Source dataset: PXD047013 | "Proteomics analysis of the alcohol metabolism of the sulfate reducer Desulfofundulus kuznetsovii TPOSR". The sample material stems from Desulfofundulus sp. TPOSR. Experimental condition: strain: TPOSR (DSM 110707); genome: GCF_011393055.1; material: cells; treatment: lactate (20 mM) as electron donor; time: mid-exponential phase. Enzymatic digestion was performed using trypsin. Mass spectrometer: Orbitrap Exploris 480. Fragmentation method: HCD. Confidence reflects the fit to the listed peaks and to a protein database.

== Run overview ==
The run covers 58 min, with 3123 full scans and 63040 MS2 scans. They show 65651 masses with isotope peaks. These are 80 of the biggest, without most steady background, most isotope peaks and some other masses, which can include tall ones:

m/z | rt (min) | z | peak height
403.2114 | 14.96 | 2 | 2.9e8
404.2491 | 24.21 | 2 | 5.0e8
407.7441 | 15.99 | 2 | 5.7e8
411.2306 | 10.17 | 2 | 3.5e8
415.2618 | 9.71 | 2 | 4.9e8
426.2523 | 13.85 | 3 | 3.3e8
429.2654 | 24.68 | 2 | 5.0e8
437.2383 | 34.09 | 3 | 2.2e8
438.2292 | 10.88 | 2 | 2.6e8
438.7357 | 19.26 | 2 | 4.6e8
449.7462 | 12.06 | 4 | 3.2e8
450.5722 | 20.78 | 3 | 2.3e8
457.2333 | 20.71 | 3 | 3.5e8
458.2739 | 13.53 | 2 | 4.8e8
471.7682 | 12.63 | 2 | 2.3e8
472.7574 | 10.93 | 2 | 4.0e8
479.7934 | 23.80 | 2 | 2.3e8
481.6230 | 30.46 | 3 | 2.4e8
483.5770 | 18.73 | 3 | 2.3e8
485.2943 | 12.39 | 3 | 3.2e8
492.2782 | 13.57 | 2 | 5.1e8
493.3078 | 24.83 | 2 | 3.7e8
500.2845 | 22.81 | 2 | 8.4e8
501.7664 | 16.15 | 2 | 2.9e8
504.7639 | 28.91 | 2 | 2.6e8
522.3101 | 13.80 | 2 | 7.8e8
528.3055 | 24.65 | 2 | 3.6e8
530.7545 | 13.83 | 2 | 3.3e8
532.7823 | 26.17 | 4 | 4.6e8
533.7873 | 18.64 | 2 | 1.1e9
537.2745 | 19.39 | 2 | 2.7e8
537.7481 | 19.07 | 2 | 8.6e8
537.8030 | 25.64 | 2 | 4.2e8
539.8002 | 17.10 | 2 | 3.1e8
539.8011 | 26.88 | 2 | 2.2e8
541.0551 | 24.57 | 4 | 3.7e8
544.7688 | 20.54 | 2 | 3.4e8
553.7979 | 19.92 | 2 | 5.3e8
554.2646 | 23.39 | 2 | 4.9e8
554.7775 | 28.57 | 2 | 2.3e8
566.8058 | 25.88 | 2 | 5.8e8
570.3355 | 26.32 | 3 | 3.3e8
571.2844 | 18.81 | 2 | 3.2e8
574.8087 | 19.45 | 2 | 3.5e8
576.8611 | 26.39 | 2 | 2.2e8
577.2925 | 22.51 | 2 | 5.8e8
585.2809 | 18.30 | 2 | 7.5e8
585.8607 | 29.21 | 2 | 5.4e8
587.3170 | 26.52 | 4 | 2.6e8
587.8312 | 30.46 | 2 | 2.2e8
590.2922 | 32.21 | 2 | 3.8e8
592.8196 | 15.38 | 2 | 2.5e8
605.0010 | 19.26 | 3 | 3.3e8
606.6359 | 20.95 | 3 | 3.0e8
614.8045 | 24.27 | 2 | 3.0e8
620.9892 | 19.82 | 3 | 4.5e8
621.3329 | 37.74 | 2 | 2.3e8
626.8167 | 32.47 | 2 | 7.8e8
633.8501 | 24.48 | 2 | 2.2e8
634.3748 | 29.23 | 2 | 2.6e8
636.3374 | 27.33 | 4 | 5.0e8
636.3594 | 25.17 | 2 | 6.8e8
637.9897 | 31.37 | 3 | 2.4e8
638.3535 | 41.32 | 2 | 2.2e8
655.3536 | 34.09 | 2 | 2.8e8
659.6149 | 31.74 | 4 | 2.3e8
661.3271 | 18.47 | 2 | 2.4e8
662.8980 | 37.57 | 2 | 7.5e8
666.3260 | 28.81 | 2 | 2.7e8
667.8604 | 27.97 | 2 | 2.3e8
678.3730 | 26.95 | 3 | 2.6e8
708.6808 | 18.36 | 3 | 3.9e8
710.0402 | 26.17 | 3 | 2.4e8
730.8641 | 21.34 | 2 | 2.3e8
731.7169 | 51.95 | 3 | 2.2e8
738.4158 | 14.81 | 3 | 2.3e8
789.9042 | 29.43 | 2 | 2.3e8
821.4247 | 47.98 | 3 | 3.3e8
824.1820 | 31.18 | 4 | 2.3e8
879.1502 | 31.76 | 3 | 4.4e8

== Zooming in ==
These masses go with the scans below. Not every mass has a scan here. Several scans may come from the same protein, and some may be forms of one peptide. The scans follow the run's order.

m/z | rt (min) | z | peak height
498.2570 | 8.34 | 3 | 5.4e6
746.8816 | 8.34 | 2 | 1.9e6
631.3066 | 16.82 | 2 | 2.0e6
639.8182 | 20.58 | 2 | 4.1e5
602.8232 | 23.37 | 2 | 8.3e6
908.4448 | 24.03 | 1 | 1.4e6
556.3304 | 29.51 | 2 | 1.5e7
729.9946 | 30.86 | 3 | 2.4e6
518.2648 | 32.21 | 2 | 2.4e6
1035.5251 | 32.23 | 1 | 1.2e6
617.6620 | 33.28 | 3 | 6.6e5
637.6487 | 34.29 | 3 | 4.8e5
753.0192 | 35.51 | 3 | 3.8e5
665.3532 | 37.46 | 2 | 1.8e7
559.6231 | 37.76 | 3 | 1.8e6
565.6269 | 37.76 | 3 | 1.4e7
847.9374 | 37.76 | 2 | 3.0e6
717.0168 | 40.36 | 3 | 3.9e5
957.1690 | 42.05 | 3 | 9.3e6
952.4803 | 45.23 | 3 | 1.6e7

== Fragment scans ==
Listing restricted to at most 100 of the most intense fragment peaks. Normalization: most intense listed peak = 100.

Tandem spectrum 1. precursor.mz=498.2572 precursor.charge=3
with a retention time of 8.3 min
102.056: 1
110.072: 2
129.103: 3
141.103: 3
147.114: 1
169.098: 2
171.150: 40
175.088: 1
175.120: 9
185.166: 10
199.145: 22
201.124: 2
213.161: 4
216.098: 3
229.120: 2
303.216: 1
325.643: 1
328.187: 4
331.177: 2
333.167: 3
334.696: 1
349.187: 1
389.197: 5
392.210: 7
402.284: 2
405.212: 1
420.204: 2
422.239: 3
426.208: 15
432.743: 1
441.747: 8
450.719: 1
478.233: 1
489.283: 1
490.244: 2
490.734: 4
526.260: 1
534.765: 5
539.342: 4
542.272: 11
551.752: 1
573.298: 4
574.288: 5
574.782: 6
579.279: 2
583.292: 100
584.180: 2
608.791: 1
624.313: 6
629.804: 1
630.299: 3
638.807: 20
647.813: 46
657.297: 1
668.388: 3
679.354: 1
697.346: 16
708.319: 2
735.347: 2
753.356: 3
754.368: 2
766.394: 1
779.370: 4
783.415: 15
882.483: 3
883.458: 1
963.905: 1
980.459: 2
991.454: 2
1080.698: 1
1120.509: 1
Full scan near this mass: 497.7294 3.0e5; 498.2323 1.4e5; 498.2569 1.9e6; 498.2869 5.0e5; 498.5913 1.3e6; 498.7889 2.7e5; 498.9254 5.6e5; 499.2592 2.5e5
Possible identities:
1. VVEPAPSRDHTER (99%)
Protein: 3-phosphoshikimate 1-carboxyvinyltransferase (aroA, A0A1M6HH97, Desulfofundulus thermosubterraneus)
What each peak is:
- 175.120: y1
- 405.212: y3
- 542.272: y4
- 657.297: y5
- 450.719: y7++
- 534.765: y9++
- 583.292: y10++
- 389.197: y10+++
- 647.813: y11++
- 697.346: y12++
- 199.145: b2
- 328.187: b3
- 980.459: y8-NH3
- 490.244: y8-H2O++
- 490.734: y8-NH3++
- 574.288: y10-H2O++
- 574.782: y10-NH3++
- 638.807: y11-H2O++
- 171.150: a2
- 141.103: internal PA-CO
- 169.098: internal PA
- 201.124: internal VE-CO
- 229.120: internal VE
- 624.313: internal PAPSRD
- 102.056: imm E
- 110.072: imm H
Likely interfering peptide: LVDEHVKR (2+, m/z 498.29): b2 213.161, y2 303.216, y3 402.284, y4 539.342, y5 668.388, y6 783.415, y7 882.483

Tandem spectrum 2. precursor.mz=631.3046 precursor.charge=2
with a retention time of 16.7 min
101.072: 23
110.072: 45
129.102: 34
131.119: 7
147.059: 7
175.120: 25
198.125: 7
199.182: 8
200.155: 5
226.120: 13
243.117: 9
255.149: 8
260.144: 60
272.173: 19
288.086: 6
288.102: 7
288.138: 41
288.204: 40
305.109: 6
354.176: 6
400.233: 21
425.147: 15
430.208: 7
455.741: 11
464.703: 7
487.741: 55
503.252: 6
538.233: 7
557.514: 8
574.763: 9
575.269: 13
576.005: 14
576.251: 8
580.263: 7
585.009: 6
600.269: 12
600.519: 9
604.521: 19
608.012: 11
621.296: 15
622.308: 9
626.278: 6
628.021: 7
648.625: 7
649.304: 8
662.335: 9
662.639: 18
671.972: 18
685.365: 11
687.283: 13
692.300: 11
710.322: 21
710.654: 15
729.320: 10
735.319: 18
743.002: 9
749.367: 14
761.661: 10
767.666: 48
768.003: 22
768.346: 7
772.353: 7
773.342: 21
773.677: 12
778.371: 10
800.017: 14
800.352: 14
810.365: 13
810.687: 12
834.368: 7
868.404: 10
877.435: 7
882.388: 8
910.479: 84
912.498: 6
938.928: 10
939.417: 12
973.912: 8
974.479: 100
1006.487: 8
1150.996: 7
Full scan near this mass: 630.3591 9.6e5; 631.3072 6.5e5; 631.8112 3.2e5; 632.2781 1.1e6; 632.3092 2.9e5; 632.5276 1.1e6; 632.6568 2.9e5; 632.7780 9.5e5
Possible identities:
1. IC[Propionamide]PQQAM[Oxidation]DLR (85%)
Protein: Dissimilatory adenylylsulfate reductase beta subunit (SAMN02745219_03057, A0A1M6L4Y0, Desulfofundulus thermosubterraneus)
What each peak is:
- 175.120: y1
- 288.204: y2
- 621.296: y5
- 749.367: y6
- 877.435: y7
- 974.479: y8
- 487.741: y8++
- 574.763: y9++
- 288.138: b2
- 685.365: y6-CH4SO
- 430.208: y7-H2O++
- 910.479: y8-CH4SO
- 455.741: y8-CH4SO++
- 260.144: a2
- 622.308: prec-H2O++
- 354.176: internal PQQ
- 687.283: internal PQQAM[Oxidation]D
- 101.072: imm Q
- 575.269: y9++ M+1

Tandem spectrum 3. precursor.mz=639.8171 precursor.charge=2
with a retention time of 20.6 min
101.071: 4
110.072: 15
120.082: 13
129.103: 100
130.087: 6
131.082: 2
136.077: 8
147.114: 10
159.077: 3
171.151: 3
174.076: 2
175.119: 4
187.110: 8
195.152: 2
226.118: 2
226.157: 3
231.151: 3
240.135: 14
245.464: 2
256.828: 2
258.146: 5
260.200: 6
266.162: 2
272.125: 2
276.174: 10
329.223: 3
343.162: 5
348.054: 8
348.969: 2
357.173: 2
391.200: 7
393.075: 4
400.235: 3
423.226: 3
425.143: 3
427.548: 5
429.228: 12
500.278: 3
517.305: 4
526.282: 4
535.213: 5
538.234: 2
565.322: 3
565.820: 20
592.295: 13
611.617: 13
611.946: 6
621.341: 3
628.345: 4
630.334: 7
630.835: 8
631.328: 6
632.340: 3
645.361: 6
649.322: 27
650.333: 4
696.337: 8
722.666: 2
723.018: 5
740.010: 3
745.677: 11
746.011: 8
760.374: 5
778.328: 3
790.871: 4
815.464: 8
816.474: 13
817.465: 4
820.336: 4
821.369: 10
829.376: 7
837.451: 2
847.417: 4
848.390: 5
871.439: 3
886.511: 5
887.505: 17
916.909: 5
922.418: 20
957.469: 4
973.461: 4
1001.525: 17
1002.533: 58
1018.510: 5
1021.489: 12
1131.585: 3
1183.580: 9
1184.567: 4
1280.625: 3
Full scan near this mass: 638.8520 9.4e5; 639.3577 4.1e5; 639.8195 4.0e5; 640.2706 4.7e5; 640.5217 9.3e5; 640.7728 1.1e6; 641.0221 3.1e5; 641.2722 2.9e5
Possible identities:
1. GTVVTGDPEFEK (95%)
Protein: Ribonuclease VapC (vapC, A0A1M6MK97, Desulfofundulus thermosubterraneus)
What each peak is:
- 147.114: y1
- 423.226: y3
- 649.322: y5
- 821.369: y7
- 922.418: y8
- 1021.489: y9
- 159.077: b2
- 258.146: b3
- 129.103: y1-H2O
- 130.087: y1-NH3
- 240.135: b3-H2O
- 131.082: a2
- 120.082: imm F

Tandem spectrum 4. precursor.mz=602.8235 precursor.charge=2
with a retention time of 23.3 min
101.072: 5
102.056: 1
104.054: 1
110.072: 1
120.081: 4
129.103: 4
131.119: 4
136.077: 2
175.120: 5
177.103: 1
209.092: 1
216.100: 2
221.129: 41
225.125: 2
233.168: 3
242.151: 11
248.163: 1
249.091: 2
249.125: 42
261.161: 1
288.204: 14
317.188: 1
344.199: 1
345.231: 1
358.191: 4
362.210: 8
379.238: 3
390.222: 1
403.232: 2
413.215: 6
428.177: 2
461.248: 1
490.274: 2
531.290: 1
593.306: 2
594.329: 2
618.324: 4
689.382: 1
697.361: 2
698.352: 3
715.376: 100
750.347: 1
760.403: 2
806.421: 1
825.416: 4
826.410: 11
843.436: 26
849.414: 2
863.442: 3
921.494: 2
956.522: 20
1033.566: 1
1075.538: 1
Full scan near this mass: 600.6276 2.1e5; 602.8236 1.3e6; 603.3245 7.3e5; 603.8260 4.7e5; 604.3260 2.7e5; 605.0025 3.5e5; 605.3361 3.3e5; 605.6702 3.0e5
Possible identities:
1. TFIQPSQDLR (99%)
Protein: Amidophosphoribosyltransferase (purF, A0A1M6IVF5, Desulfofundulus thermosubterraneus)
What each peak is:
- 175.120: y1
- 288.204: y2
- 403.232: y3
- 531.290: y4
- 618.324: y5
- 715.376: y6
- 358.191: y6++
- 843.436: y7
- 956.522: y8
- 249.125: b2
- 362.210: b3
- 490.274: b4
- 697.361: y6-H2O
- 698.352: y6-NH3
- 826.410: y7-NH3
- 413.215: y7-H2O++
- 344.199: b3-H2O
- 221.129: a2
- 216.100: internal SQ
- 233.168: internal FI-CO
- 242.151: internal IQ
- 261.161: internal FI
- 428.177: internal PSQD
- 101.072: imm Q
- 120.081: imm F

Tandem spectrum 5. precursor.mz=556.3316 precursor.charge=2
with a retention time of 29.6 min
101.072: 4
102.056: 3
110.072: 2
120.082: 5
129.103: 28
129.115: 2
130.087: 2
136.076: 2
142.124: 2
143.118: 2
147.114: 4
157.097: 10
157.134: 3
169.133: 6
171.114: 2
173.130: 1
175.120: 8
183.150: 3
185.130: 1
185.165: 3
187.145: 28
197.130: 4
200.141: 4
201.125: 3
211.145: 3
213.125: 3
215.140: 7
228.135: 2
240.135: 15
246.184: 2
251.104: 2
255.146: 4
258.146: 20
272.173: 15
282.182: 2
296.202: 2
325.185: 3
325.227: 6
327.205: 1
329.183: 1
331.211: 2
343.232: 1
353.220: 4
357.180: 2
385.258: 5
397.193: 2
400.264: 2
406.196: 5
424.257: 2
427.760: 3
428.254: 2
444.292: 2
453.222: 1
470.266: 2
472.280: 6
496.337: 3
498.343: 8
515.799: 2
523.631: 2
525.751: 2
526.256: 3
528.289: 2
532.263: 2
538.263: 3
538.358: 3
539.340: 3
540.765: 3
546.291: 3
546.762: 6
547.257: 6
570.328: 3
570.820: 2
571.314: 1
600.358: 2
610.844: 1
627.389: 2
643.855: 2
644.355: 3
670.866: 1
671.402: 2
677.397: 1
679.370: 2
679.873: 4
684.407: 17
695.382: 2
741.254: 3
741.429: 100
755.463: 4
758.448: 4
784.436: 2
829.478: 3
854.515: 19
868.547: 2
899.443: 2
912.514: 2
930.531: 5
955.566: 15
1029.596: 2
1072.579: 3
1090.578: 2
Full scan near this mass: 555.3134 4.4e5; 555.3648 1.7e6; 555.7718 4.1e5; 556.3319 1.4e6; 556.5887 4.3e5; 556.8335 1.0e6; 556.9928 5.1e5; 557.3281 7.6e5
Possible identities:
1. GVTIGGELIPR (99%)
Protein: 3-phosphoshikimate 1-carboxyvinyltransferase (aroA, A0A1M6HH97, Desulfofundulus thermosubterraneus)
What each peak is:
- 175.120: y1
- 272.173: y2
- 385.258: y3
- 498.343: y4
- 627.389: y5
- 684.407: y6
- 741.429: y7
- 854.515: y8
- 427.760: y8++
- 955.566: y9
- 157.097: b2
- 258.146: b3
- 428.254: b5
- 255.146: y2-NH3
- 240.135: b3-H2O
- 353.220: b4-H2O
- 129.103: a2
- 143.118: internal IG-CO
- 171.114: internal IG
- 173.130: internal VT-CO
- 183.150: internal IP-CO
- 187.145: internal TI-CO
- 197.130: internal TI-H2O
- 201.125: internal VT
- 211.145: internal IP
- 215.140: internal TI
- 228.135: internal IGG
- 329.183: internal TIGG
- 357.180: internal IGGE
- 102.056: imm E
- 129.115: imm R

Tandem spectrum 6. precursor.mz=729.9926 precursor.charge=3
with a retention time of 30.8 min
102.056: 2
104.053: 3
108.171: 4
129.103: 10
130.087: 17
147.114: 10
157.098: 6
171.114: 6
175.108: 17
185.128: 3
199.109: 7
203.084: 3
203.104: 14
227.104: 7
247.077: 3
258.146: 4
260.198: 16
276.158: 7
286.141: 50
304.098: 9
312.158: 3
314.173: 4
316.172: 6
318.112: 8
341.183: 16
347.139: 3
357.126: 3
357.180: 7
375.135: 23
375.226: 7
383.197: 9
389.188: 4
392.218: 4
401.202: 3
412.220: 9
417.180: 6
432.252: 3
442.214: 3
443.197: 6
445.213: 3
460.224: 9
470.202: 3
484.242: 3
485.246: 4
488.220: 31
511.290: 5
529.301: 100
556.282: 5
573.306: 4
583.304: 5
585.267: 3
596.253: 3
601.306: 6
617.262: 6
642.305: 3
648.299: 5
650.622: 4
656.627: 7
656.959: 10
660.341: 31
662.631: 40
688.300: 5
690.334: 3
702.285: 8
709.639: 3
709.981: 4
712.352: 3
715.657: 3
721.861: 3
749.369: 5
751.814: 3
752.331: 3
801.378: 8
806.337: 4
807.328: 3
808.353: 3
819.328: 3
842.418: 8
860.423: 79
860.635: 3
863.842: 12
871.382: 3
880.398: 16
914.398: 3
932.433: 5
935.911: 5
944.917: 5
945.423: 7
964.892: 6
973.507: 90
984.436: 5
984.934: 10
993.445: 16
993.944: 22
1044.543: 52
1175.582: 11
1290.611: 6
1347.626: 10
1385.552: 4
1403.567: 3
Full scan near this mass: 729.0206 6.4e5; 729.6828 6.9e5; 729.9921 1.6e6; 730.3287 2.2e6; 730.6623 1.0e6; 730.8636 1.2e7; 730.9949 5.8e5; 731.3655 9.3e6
Possible identities:
1. TTPEGSIVPDAGFETGTDDLK + a calcium ion in place of two protons (+37.947 Da) (site open) (90%)
Protein: Dissimilatory adenylylsulfate reductase beta subunit (SAMN02745219_03057, A0A1M6L4Y0, Desulfofundulus thermosubterraneus)
What each peak is:
- 147.114: y1
- 260.198: y2
- 375.226: y3
- 749.369: y7
- 596.253: y11++
- 1403.567: y13
- 702.285: y13++
- 751.814: y14++
- 808.353: y15++
- 880.398: y17++
- 944.917: y18++
- 993.445: y19++
- 662.631: y19+++
- 203.104: b2
- 129.103: y1-H2O
- 130.087: y1-NH3
- 1385.552: y13-H2O
- 871.382: y17-H2O++
- 935.911: y18-H2O++
- 984.436: y19-H2O++
- 984.934: y19-NH3++
- 175.108: a2
- 102.056: imm E
- 945.423: y18++ M+1
- 993.944: y19++ M+1

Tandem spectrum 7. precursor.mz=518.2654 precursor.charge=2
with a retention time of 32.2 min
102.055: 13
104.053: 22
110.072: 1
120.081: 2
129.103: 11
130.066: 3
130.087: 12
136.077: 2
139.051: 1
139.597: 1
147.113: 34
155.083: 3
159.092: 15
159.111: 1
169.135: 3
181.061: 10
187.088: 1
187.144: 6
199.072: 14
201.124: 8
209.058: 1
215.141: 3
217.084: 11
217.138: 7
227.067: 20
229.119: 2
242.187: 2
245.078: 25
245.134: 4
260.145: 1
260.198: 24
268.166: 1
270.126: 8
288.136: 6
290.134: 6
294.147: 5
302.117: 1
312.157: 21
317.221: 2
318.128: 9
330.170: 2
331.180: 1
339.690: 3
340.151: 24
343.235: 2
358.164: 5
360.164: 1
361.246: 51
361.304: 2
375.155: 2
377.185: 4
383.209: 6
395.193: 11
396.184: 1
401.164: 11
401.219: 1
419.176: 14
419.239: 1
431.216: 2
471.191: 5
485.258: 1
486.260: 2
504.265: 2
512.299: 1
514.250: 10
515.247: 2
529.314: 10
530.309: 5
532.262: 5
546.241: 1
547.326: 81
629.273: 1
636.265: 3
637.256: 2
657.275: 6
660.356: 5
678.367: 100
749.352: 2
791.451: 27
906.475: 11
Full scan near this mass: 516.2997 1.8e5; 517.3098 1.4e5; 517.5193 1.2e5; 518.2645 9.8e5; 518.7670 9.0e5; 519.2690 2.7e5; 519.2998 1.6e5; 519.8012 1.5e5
Possible identities:
1. EDIMWTIK (99%)
Protein: Dissimilatory adenylylsulfate reductase beta subunit (SAMN02745219_03057, A0A1M6L4Y0, Desulfofundulus thermosubterraneus)
What each peak is:
- 147.113: y1
- 260.198: y2
- 361.246: y3
- 547.326: y4
- 678.367: y5
- 339.690: y5++
- 791.451: y6
- 906.475: y7
- 245.078: b2
- 358.164: b3
- 129.103: y1-H2O
- 130.087: y1-NH3
- 242.187: y2-H2O
- 343.235: y3-H2O
- 529.314: y4-H2O
- 660.356: y5-H2O
- 227.067: b2-H2O
- 340.151: b3-H2O
- 471.191: b4-H2O
- 657.275: b5-H2O
- 102.055: a1
- 217.084: a2
- 330.170: a3
- 187.144: internal TI-CO
- 201.124: internal DI-CO
- 215.141: internal TI
- 217.138: internal IM-CO
- 229.119: internal DI
- 245.134: internal IM
- 270.126: internal WT-H2O
- 288.136: internal WT
- 290.134: internal MW-CO
- 318.128: internal MW
- 383.209: internal WTI-H2O
- 401.164: internal MWT-H2O
- 401.219: internal WTI
- 419.176: internal MWT
- 431.216: internal IMW
- 532.262: internal IMWT
- 546.241: internal DIMW
- 104.053: imm M
- 159.092: imm W

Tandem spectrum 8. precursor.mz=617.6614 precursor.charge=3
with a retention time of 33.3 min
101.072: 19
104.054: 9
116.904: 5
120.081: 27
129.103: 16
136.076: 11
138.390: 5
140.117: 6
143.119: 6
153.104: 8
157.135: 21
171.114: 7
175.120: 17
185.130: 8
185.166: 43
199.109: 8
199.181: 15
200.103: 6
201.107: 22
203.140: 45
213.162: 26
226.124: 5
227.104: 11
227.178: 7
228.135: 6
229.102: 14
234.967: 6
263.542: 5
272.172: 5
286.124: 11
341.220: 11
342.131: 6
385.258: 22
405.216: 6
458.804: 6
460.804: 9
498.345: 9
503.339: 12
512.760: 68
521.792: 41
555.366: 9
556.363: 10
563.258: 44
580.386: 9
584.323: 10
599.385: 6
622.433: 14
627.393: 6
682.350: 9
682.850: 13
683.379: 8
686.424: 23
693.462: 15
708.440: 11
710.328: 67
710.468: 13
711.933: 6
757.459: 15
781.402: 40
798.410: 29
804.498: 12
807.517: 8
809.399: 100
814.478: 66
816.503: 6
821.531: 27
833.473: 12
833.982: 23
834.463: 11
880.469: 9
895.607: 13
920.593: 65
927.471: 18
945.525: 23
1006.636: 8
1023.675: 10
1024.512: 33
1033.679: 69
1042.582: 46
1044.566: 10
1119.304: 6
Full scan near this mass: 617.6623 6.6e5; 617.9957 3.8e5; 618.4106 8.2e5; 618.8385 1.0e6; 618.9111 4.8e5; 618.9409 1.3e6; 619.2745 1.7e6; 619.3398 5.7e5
Possible identities:
1. RGYADFVPMGASTIPLR (99%)
Protein: Dissimilatory adenylylsulfate reductase beta subunit (SAMN02745219_03057, A0A1M6L4Y0, Desulfofundulus thermosubterraneus)
What each peak is:
- 175.120: y1
- 385.258: y3
- 498.345: y4
- 599.385: y5
- 686.424: y6
- 757.459: y7
- 814.478: y8
- 945.525: y9
- 1042.582: y10
- 521.792: y10++
- 563.258: b5
- 710.328: b6
- 809.399: b7
- 781.402: a7
- 286.124: internal PMG
- 104.054: imm M
- 120.081: imm F
- 136.076: imm Y

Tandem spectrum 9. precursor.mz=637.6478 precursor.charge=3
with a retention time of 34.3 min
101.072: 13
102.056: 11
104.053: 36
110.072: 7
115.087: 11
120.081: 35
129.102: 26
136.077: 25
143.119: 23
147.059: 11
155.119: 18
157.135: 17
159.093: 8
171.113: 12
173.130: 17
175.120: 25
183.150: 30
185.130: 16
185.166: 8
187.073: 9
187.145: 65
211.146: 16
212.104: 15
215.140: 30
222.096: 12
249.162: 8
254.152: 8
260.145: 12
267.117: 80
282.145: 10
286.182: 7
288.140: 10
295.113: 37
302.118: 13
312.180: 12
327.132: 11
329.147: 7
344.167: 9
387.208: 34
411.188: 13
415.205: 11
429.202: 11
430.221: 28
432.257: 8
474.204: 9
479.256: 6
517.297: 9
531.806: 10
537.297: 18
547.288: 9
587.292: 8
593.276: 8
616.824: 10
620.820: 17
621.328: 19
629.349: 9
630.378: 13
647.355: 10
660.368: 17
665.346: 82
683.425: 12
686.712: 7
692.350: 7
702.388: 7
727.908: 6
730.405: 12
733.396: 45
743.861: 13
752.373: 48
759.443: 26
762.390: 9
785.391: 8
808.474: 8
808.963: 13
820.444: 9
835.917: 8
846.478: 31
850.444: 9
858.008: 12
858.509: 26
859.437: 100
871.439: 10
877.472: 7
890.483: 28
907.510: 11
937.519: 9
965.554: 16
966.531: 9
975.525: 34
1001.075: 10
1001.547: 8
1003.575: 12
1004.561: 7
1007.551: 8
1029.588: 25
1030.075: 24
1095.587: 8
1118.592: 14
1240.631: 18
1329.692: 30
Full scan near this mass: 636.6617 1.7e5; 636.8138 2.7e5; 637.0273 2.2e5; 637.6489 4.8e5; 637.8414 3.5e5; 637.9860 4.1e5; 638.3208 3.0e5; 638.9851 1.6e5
Possible identities:
1. MYIC[Propionamide]PNDLMVLDKER (99%)
Protein: Dissimilatory adenylylsulfate reductase beta subunit (SAMN02745219_03057, A0A1M6L4Y0, Desulfofundulus thermosubterraneus)
What each peak is:
- 175.120: y1
- 432.257: y3
- 547.288: y4
- 660.368: y5
- 759.443: y6
- 890.483: y7
- 1003.575: y8
- 1118.592: y9
- 616.824: y10++
- 1329.692: y11
- 665.346: y11++
- 752.373: y12++
- 295.113: b2
- 743.861: y12-NH3++
- 267.117: a2
- 327.132: internal PND
- 474.204: internal NDLM
- 102.056: imm E
- 104.053: imm M
- 136.077: imm Y

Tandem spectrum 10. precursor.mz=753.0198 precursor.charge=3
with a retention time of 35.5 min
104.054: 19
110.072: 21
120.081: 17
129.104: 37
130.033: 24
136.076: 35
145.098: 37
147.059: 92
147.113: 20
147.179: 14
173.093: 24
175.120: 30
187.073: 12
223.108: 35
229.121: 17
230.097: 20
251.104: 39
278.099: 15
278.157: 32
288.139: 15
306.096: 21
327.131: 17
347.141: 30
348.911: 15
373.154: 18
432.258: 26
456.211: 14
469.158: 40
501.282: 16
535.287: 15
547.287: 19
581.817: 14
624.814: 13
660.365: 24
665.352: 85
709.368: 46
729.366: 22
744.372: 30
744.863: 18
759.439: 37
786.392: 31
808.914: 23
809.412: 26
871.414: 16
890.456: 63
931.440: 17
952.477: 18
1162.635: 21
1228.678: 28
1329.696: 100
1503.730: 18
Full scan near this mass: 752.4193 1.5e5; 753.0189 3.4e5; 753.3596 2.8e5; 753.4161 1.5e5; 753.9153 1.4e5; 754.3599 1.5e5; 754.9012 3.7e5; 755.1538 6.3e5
Compared with scan 9, the neutral mass is about 346.12 Da heavier. Recurring here: that scan's y1, y3, y4, y5, y6, y11 and y11++.
Possible identities:
1. TAC[Propionamide]MYIC[Propionamide]PNDLMVLDKER (90%)
Protein: Dissimilatory adenylylsulfate reductase beta subunit (SAMN02745219_03057, A0A1M6L4Y0, Desulfofundulus thermosubterraneus)
What each peak is:
- 175.120: y1
- 432.258: y3
- 547.287: y4
- 660.365: y5
- 759.439: y6
- 1329.696: y11
- 665.352: y11++
- 1503.730: y12
- 808.914: y13++
- 890.456: y14++
- 173.093: b2
- 347.141: b3
- 145.098: a2
- 327.131: internal PND
- 469.158: internal C[Propionamide]MY
- 104.054: imm M
- 136.076: imm Y
- 809.412: y13++ M+1

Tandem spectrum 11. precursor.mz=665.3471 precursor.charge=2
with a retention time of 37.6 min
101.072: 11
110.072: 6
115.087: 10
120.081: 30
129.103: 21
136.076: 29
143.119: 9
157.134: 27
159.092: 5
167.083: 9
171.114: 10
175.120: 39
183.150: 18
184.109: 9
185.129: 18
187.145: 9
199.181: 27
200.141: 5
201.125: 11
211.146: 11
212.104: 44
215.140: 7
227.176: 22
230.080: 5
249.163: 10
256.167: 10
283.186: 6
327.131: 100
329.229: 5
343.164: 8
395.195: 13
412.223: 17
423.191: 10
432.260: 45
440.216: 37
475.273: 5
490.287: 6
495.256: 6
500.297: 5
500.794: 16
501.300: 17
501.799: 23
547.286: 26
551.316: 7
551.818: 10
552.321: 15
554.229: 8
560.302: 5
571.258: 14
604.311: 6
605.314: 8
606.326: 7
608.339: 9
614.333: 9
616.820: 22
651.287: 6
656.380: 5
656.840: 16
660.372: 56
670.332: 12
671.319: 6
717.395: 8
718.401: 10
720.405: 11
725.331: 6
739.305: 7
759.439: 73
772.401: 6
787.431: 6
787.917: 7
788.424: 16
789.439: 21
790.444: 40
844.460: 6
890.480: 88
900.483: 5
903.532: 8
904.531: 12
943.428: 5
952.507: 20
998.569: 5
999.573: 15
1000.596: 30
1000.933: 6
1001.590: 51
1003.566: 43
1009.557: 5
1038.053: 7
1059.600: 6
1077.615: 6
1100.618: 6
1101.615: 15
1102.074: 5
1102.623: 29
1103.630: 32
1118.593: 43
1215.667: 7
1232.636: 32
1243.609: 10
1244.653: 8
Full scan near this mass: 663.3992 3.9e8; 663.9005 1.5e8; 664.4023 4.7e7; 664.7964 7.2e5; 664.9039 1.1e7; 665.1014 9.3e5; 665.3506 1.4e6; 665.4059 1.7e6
Compared with scan 9, the neutral mass is about 581.24 Da lighter. The peaks in common include scan 9's y3, y4, y5, y6, y7, y8, y9 and y10++.
Possible identities:
1. PNDLMVLDKER (99%)
Protein: Dissimilatory adenylylsulfate reductase beta subunit (SAMN02745219_03057, A0A1M6L4Y0, Desulfofundulus thermosubterraneus)
What each peak is:
- 175.120: y1
- 432.260: y3
- 547.286: y4
- 660.372: y5
- 759.439: y6
- 890.480: y7
- 1003.566: y8
- 1118.593: y9
- 1232.636: y10
- 616.820: y10++
- 212.104: b2
- 327.131: b3
- 440.216: b4
- 571.258: b5
- 670.332: b6
- 423.191: b4-NH3
- 554.229: b5-NH3
- 184.109: a2
- 412.223: a4
- 656.840: prec-NH3++
- 230.080: internal ND
- 343.164: internal NDL

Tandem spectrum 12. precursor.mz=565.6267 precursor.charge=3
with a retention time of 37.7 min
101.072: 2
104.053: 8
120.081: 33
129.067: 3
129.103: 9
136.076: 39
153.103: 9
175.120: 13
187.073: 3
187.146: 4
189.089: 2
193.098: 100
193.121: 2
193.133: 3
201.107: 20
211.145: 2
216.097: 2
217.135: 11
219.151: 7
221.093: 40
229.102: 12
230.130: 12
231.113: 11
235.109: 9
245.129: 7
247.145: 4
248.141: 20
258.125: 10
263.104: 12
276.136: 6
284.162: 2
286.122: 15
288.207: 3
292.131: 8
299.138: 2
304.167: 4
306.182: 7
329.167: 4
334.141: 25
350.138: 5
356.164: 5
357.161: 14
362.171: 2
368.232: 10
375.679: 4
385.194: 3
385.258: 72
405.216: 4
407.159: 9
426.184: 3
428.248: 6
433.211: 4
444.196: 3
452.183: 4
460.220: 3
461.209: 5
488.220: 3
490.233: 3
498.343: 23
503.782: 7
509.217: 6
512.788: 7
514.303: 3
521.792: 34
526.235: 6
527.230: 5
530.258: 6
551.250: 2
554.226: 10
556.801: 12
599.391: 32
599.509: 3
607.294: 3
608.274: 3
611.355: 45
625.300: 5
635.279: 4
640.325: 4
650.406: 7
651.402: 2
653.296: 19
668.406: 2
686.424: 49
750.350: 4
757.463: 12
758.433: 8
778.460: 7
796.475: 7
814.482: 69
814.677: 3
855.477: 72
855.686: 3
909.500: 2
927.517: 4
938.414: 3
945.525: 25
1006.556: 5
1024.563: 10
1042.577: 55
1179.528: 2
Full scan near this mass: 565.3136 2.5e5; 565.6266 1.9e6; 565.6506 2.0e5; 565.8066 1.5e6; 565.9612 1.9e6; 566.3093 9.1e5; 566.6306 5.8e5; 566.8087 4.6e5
Compared with scan 8, the neutral mass is about 156.10 Da lighter. Shared peaks include that scan's y4, y5, y6, y7, y8, y9, y10 and y10++. Moved by the same mass: that scan's b5 to 407.159 (b4 here), b6 to 554.226 (b5 here), b7 to 653.296 (b6 here).
Possible identities:
1. GYADFVPMGASTIPLR (99%)
Protein: Dissimilatory adenylylsulfate reductase beta subunit (SAMN02745219_03057, A0A1M6L4Y0, Desulfofundulus thermosubterraneus)
What each peak is:
- 175.120: y1
- 288.207: y2
- 385.258: y3
- 193.133: y3++
- 498.343: y4
- 599.391: y5
- 686.424: y6
- 757.463: y7
- 814.482: y8
- 945.525: y9
- 1042.577: y10
- 521.792: y10++
- 221.093: b2
- 292.131: b3
- 407.159: b4
- 554.226: b5
- 653.296: b6
- 750.350: b7
- 938.414: b9
- 368.232: y3-NH3
- 668.406: y6-H2O
- 796.475: y8-H2O
- 927.517: y9-H2O
- 1024.563: y10-H2O
- 512.788: y10-H2O++
- 1179.528: b12-H2O
- 193.098: a2
- 526.235: a5
- 625.300: a6
- 101.072: internal GA-CO
- 129.067: internal GA
- 187.073: internal AD
- 189.089: internal ST
- 201.107: internal PM-CO
- 211.145: internal IP
- 216.097: internal GAS
- 219.151: internal FV-CO
- 229.102: internal PM
- 235.109: internal YA
- 247.145: internal FV
- 263.104: internal DF
- 286.122: internal PMG
- 334.141: internal ADF
- 350.138: internal YAD
- 357.161: internal PMGA
- 362.171: internal DFV
- 385.194: internal VPMG
- 433.211: internal ADFV
- 444.196: internal PMGAS
- 104.053: imm M
- 120.081: imm F
- 136.076: imm Y

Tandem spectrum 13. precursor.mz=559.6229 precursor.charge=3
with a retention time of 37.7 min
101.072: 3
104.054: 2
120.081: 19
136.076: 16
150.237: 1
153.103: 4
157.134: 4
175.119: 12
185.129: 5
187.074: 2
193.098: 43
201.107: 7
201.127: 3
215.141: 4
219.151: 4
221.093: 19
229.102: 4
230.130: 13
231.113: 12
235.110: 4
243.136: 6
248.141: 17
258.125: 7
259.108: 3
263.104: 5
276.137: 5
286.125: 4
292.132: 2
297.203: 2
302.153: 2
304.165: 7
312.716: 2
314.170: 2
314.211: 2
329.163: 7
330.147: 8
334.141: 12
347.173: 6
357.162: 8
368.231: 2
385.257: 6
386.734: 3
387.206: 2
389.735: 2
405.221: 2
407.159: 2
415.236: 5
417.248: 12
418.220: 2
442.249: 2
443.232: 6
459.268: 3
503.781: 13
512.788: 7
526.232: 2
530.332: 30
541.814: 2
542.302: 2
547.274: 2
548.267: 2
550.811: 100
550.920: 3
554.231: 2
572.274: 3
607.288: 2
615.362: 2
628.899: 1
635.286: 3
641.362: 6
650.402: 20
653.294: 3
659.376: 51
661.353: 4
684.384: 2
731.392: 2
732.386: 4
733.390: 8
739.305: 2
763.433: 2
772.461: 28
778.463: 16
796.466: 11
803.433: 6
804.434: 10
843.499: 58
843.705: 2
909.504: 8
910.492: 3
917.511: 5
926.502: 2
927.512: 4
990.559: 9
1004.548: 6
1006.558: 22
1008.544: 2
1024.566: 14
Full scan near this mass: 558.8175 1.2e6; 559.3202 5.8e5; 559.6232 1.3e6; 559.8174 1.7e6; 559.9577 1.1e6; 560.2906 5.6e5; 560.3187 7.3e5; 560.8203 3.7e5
Compared with scan 12, the neutral mass is about 18.01 Da lighter. The peaks in common include that scan's b2, b3, b4, b5, b6, y1 and y3. Moved by the same mass, divided by the ion's charge: that scan's y8 to 796.466, y9 to 927.512, y10 to 1024.566, y10++ to 512.788.
Possible identities:
1. GYADFVPMGAST[Dehydrated]IPLR (55%)
2. GYADFVPMGAS[Dehydrated]TIPLR (35%)
The peaks do not settle the modification site.
Protein: Dissimilatory adenylylsulfate reductase beta subunit (SAMN02745219_03057, A0A1M6L4Y0, Desulfofundulus thermosubterraneus)
What each peak is (first sequence):
- 175.119: y1
- 385.257: y3
- 796.466: y8
- 927.512: y9
- 1024.566: y10
- 512.788: y10++
- 221.093: b2
- 292.132: b3
- 407.159: b4
- 554.231: b5
- 653.294: b6
- 368.231: y3-NH3
- 650.402: y6-H2O
- 778.463: y8-H2O
- 389.735: y8-H2O++
- 909.504: y9-H2O
- 910.492: y9-NH3
- 1006.558: y10-H2O
- 503.781: y10-H2O++
- 635.286: b6-H2O
- 193.098: a2
- 526.232: a5
- 286.125: internal PMG
- 334.141: internal ADF
- 357.162: internal PMGA
- 104.054: imm M
- 120.081: imm F
- 136.076: imm Y

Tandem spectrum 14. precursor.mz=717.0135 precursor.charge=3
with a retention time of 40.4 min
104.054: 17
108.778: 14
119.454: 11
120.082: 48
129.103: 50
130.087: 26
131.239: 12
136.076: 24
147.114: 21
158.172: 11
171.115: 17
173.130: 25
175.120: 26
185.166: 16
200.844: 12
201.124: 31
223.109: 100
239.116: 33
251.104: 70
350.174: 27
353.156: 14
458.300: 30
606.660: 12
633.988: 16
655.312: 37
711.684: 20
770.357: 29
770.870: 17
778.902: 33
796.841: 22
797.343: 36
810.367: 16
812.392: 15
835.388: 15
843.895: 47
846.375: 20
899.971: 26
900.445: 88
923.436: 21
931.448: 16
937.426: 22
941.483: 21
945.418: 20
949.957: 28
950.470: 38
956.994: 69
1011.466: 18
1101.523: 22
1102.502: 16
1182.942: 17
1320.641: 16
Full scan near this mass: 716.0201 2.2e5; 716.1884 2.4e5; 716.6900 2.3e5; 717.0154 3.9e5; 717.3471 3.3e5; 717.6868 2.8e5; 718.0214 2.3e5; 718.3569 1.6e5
Possible identities:
1. SYVLFTEPGSLGC[Propionamide]EVPTLK with a calcium ion in place of two protons (+37.947 Da); the site is not settled (40%)
Protein: Dissimilatory adenylylsulfate reductase beta subunit (SAMN02745219_03057, A0A1M6L4Y0, Desulfofundulus thermosubterraneus), if the peptide is right
What each peak is:
- 147.114: y1
- 458.300: y4
- 655.312: y12++
- 770.357: y14++
- 843.895: y15++
- 900.445: y16++
- 251.104: b2
- 350.174: b3
- 129.103: y1-H2O
- 130.087: y1-NH3
- 937.426: y8-H2O
- 835.388: y15-NH3++
- 223.109: a2
- 171.115: internal LG
- 173.130: internal SL-CO
- 201.124: internal SL
- 120.082: imm F
- 136.076: imm Y

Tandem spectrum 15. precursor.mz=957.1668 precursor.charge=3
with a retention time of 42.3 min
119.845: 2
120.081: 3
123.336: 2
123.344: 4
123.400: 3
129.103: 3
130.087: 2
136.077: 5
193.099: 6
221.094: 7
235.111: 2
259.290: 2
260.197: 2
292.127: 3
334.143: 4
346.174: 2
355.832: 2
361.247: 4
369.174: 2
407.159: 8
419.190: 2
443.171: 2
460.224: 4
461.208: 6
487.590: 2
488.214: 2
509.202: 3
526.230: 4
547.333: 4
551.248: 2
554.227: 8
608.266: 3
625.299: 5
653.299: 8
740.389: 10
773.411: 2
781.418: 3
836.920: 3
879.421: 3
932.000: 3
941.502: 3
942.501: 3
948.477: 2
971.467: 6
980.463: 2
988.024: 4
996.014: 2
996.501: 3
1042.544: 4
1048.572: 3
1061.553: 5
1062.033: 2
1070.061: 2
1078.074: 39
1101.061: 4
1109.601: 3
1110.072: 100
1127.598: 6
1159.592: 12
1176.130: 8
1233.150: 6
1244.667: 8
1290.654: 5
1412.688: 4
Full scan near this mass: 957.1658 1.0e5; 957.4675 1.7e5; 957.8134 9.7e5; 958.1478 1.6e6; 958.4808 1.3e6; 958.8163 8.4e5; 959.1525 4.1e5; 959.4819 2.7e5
Possible identities:
1. GYADFIPLGASTIPLRGSEDIM[Oxidation]WTIK selected as M+2 (70%)
2. GYADFIPLGASTIP[Oxidation]LRGSEDIMWTIK selected as M+2 (10%)
3. GYADFIP[Oxidation]LGASTIPLRGSEDIMWTIK selected as M+2 (10%)
The peaks do not settle the modification site.
Protein: a variant or close relative of Dissimilatory adenylylsulfate reductase beta subunit (SAMN02745219_03057, A0A1M6L4Y0, Desulfofundulus thermosubterraneus)
What each peak is (first sequence):
- 260.197: y2
- 361.247: y3
- 547.333: y4
- 781.418: y13++
- 932.000: y16++
- 996.014: y18++
- 221.094: b2
- 292.127: b3
- 407.159: b4
- 554.227: b5
- 129.103: y1-H2O
- 130.087: y1-NH3
- 193.099: a2
- 526.230: a5
- 120.081: imm F
- 136.077: imm Y

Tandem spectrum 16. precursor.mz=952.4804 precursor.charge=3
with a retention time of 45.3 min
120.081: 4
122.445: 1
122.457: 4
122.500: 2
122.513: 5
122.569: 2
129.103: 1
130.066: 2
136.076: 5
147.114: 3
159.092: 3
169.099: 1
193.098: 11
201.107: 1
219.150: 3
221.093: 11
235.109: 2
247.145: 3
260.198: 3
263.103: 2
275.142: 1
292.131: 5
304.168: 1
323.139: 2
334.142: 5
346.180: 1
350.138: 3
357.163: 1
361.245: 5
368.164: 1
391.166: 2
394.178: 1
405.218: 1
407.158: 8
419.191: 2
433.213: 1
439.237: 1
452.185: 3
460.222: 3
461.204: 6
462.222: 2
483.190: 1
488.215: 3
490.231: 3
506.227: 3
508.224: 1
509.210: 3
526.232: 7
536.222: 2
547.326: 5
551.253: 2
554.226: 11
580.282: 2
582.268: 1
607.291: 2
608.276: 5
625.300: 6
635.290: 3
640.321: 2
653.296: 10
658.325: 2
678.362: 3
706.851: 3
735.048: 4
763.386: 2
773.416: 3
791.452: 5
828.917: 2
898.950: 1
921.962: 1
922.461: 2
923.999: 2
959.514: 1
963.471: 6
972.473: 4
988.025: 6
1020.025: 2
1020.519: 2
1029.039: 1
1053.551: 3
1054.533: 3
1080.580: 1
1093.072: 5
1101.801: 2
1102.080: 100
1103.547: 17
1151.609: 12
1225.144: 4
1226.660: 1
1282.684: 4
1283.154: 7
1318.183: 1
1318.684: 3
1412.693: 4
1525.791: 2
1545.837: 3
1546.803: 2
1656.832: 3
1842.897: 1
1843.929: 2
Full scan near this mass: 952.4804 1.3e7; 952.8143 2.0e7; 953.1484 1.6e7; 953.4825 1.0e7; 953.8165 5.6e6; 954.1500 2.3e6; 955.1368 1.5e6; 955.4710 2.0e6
Compared with scan 12, this peptide measures about 1160.56 Da heavier. Recurring here: that scan's b2, b3, b4, b5 and b6. Moved by the same mass, divided by the ion's charge: scan 12's y3++ to 773.416 (y13++ here), y10++ to 1102.080 (y20++ here).
Possible identities:
1. GYADFVPMGASTIPLRGSEDIMWTIK (99%)
Protein: Dissimilatory adenylylsulfate reductase beta subunit (SAMN02745219_03057, A0A1M6L4Y0, Desulfofundulus thermosubterraneus)
What each peak is:
- 147.114: y1
- 260.198: y2
- 361.245: y3
- 547.326: y4
- 678.362: y5
- 791.452: y6
- 773.416: y13++
- 923.999: y16++
- 959.514: y17++
- 988.025: y18++
- 1053.551: y19++
- 1102.080: y20++
- 1151.609: y21++
- 1225.144: y22++
- 1318.183: y24++
- 221.093: b2
- 292.131: b3
- 407.158: b4
- 554.226: b5
- 653.296: b6
- 129.103: y1-H2O
- 1093.072: y20-H2O++
- 536.222: b5-H2O
- 635.290: b6-H2O
- 193.098: a2
- 526.232: a5
- 625.300: a6
- 219.150: internal FV-CO
- 235.109: internal YA
- 247.145: internal FV
- 263.103: internal DF
- 334.142: internal ADF
- 350.138: internal YAD
- 357.163: internal PMGA
- 433.213: internal ADFV
- 120.081: imm F
- 136.076: imm Y
- 159.092: imm W
- 1318.684: y24++ M+1

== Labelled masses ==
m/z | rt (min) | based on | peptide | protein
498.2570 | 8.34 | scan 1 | VVEPAPSRDHTER | aroA
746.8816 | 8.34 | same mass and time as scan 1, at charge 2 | VVEPAPSRDHTER | aroA
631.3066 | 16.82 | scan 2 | IC[Propionamide]PQQAM[Oxidation]DLR | Dissimilatory adenylylsulfate reductase beta subunit (A0A1M6L4Y0)
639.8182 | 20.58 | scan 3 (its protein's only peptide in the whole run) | GTVVTGDPEFEK | vapC (rests on one peptide)
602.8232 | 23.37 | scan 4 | TFIQPSQDLR | purF
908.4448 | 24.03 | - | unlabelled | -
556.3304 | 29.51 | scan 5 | GVTIGGELIPR | aroA
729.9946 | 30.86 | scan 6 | TTPEGSIVPDAGFETGTDDLK + a calcium ion in place of two protons (+37.947 Da) (site open) | Dissimilatory adenylylsulfate reductase beta subunit (A0A1M6L4Y0)
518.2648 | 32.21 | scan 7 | EDIMWTIK | Dissimilatory adenylylsulfate reductase beta subunit (A0A1M6L4Y0)
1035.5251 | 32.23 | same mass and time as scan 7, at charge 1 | EDIMWTIK | Dissimilatory adenylylsulfate reductase beta subunit (A0A1M6L4Y0)
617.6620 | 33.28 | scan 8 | RGYADFVPMGASTIPLR | Dissimilatory adenylylsulfate reductase beta subunit (A0A1M6L4Y0)
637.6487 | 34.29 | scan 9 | MYIC[Propionamide]PNDLMVLDKER | Dissimilatory adenylylsulfate reductase beta subunit (A0A1M6L4Y0)
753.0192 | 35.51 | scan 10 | TAC[Propionamide]MYIC[Propionamide]PNDLMVLDKER | Dissimilatory adenylylsulfate reductase beta subunit (A0A1M6L4Y0)
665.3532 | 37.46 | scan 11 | PNDLMVLDKER | Dissimilatory adenylylsulfate reductase beta subunit (A0A1M6L4Y0)
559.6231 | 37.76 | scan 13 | GYADFVPMGAST[Dehydrated]IPLR (site uncertain) | Dissimilatory adenylylsulfate reductase beta subunit (A0A1M6L4Y0)
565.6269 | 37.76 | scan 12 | GYADFVPMGASTIPLR | Dissimilatory adenylylsulfate reductase beta subunit (A0A1M6L4Y0)
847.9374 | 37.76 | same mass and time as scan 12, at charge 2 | GYADFVPMGASTIPLR | Dissimilatory adenylylsulfate reductase beta subunit (A0A1M6L4Y0)
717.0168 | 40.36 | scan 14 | SYVLFTEPGSLGC[Propionamide]EVPTLK + a calcium ion in place of two protons (+37.947 Da) (site open) (only a guess) | Dissimilatory adenylylsulfate reductase beta subunit (A0A1M6L4Y0), if the peptide is right
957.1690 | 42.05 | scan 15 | GYADFIPLGASTIPLRGSEDIM[Oxidation]WTIK selected as M+2 (site uncertain) | a variant or close relative of Dissimilatory adenylylsulfate reductase beta subunit (A0A1M6L4Y0)
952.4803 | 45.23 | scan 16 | GYADFVPMGASTIPLRGSEDIMWTIK | Dissimilatory adenylylsulfate reductase beta subunit (A0A1M6L4Y0)

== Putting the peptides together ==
- Scans 1 and 5: 2 peptides of 3-phosphoshikimate 1-carboxyvinyltransferase (aroA, A0A1M6HH97, Desulfofundulus thermosubterraneus). These scans cover residues 188-200 and 303-313 of its 430 residues.
- Scans 2, 6, 7, 8, 9, 10, 11, 12, 13, 15 and 16: 10 peptides of Dissimilatory adenylylsulfate reductase beta subunit (SAMN02745219_03057, A0A1M6L4Y0, Desulfofundulus thermosubterraneus) or of its close relatives. Scan 14 may belong here too.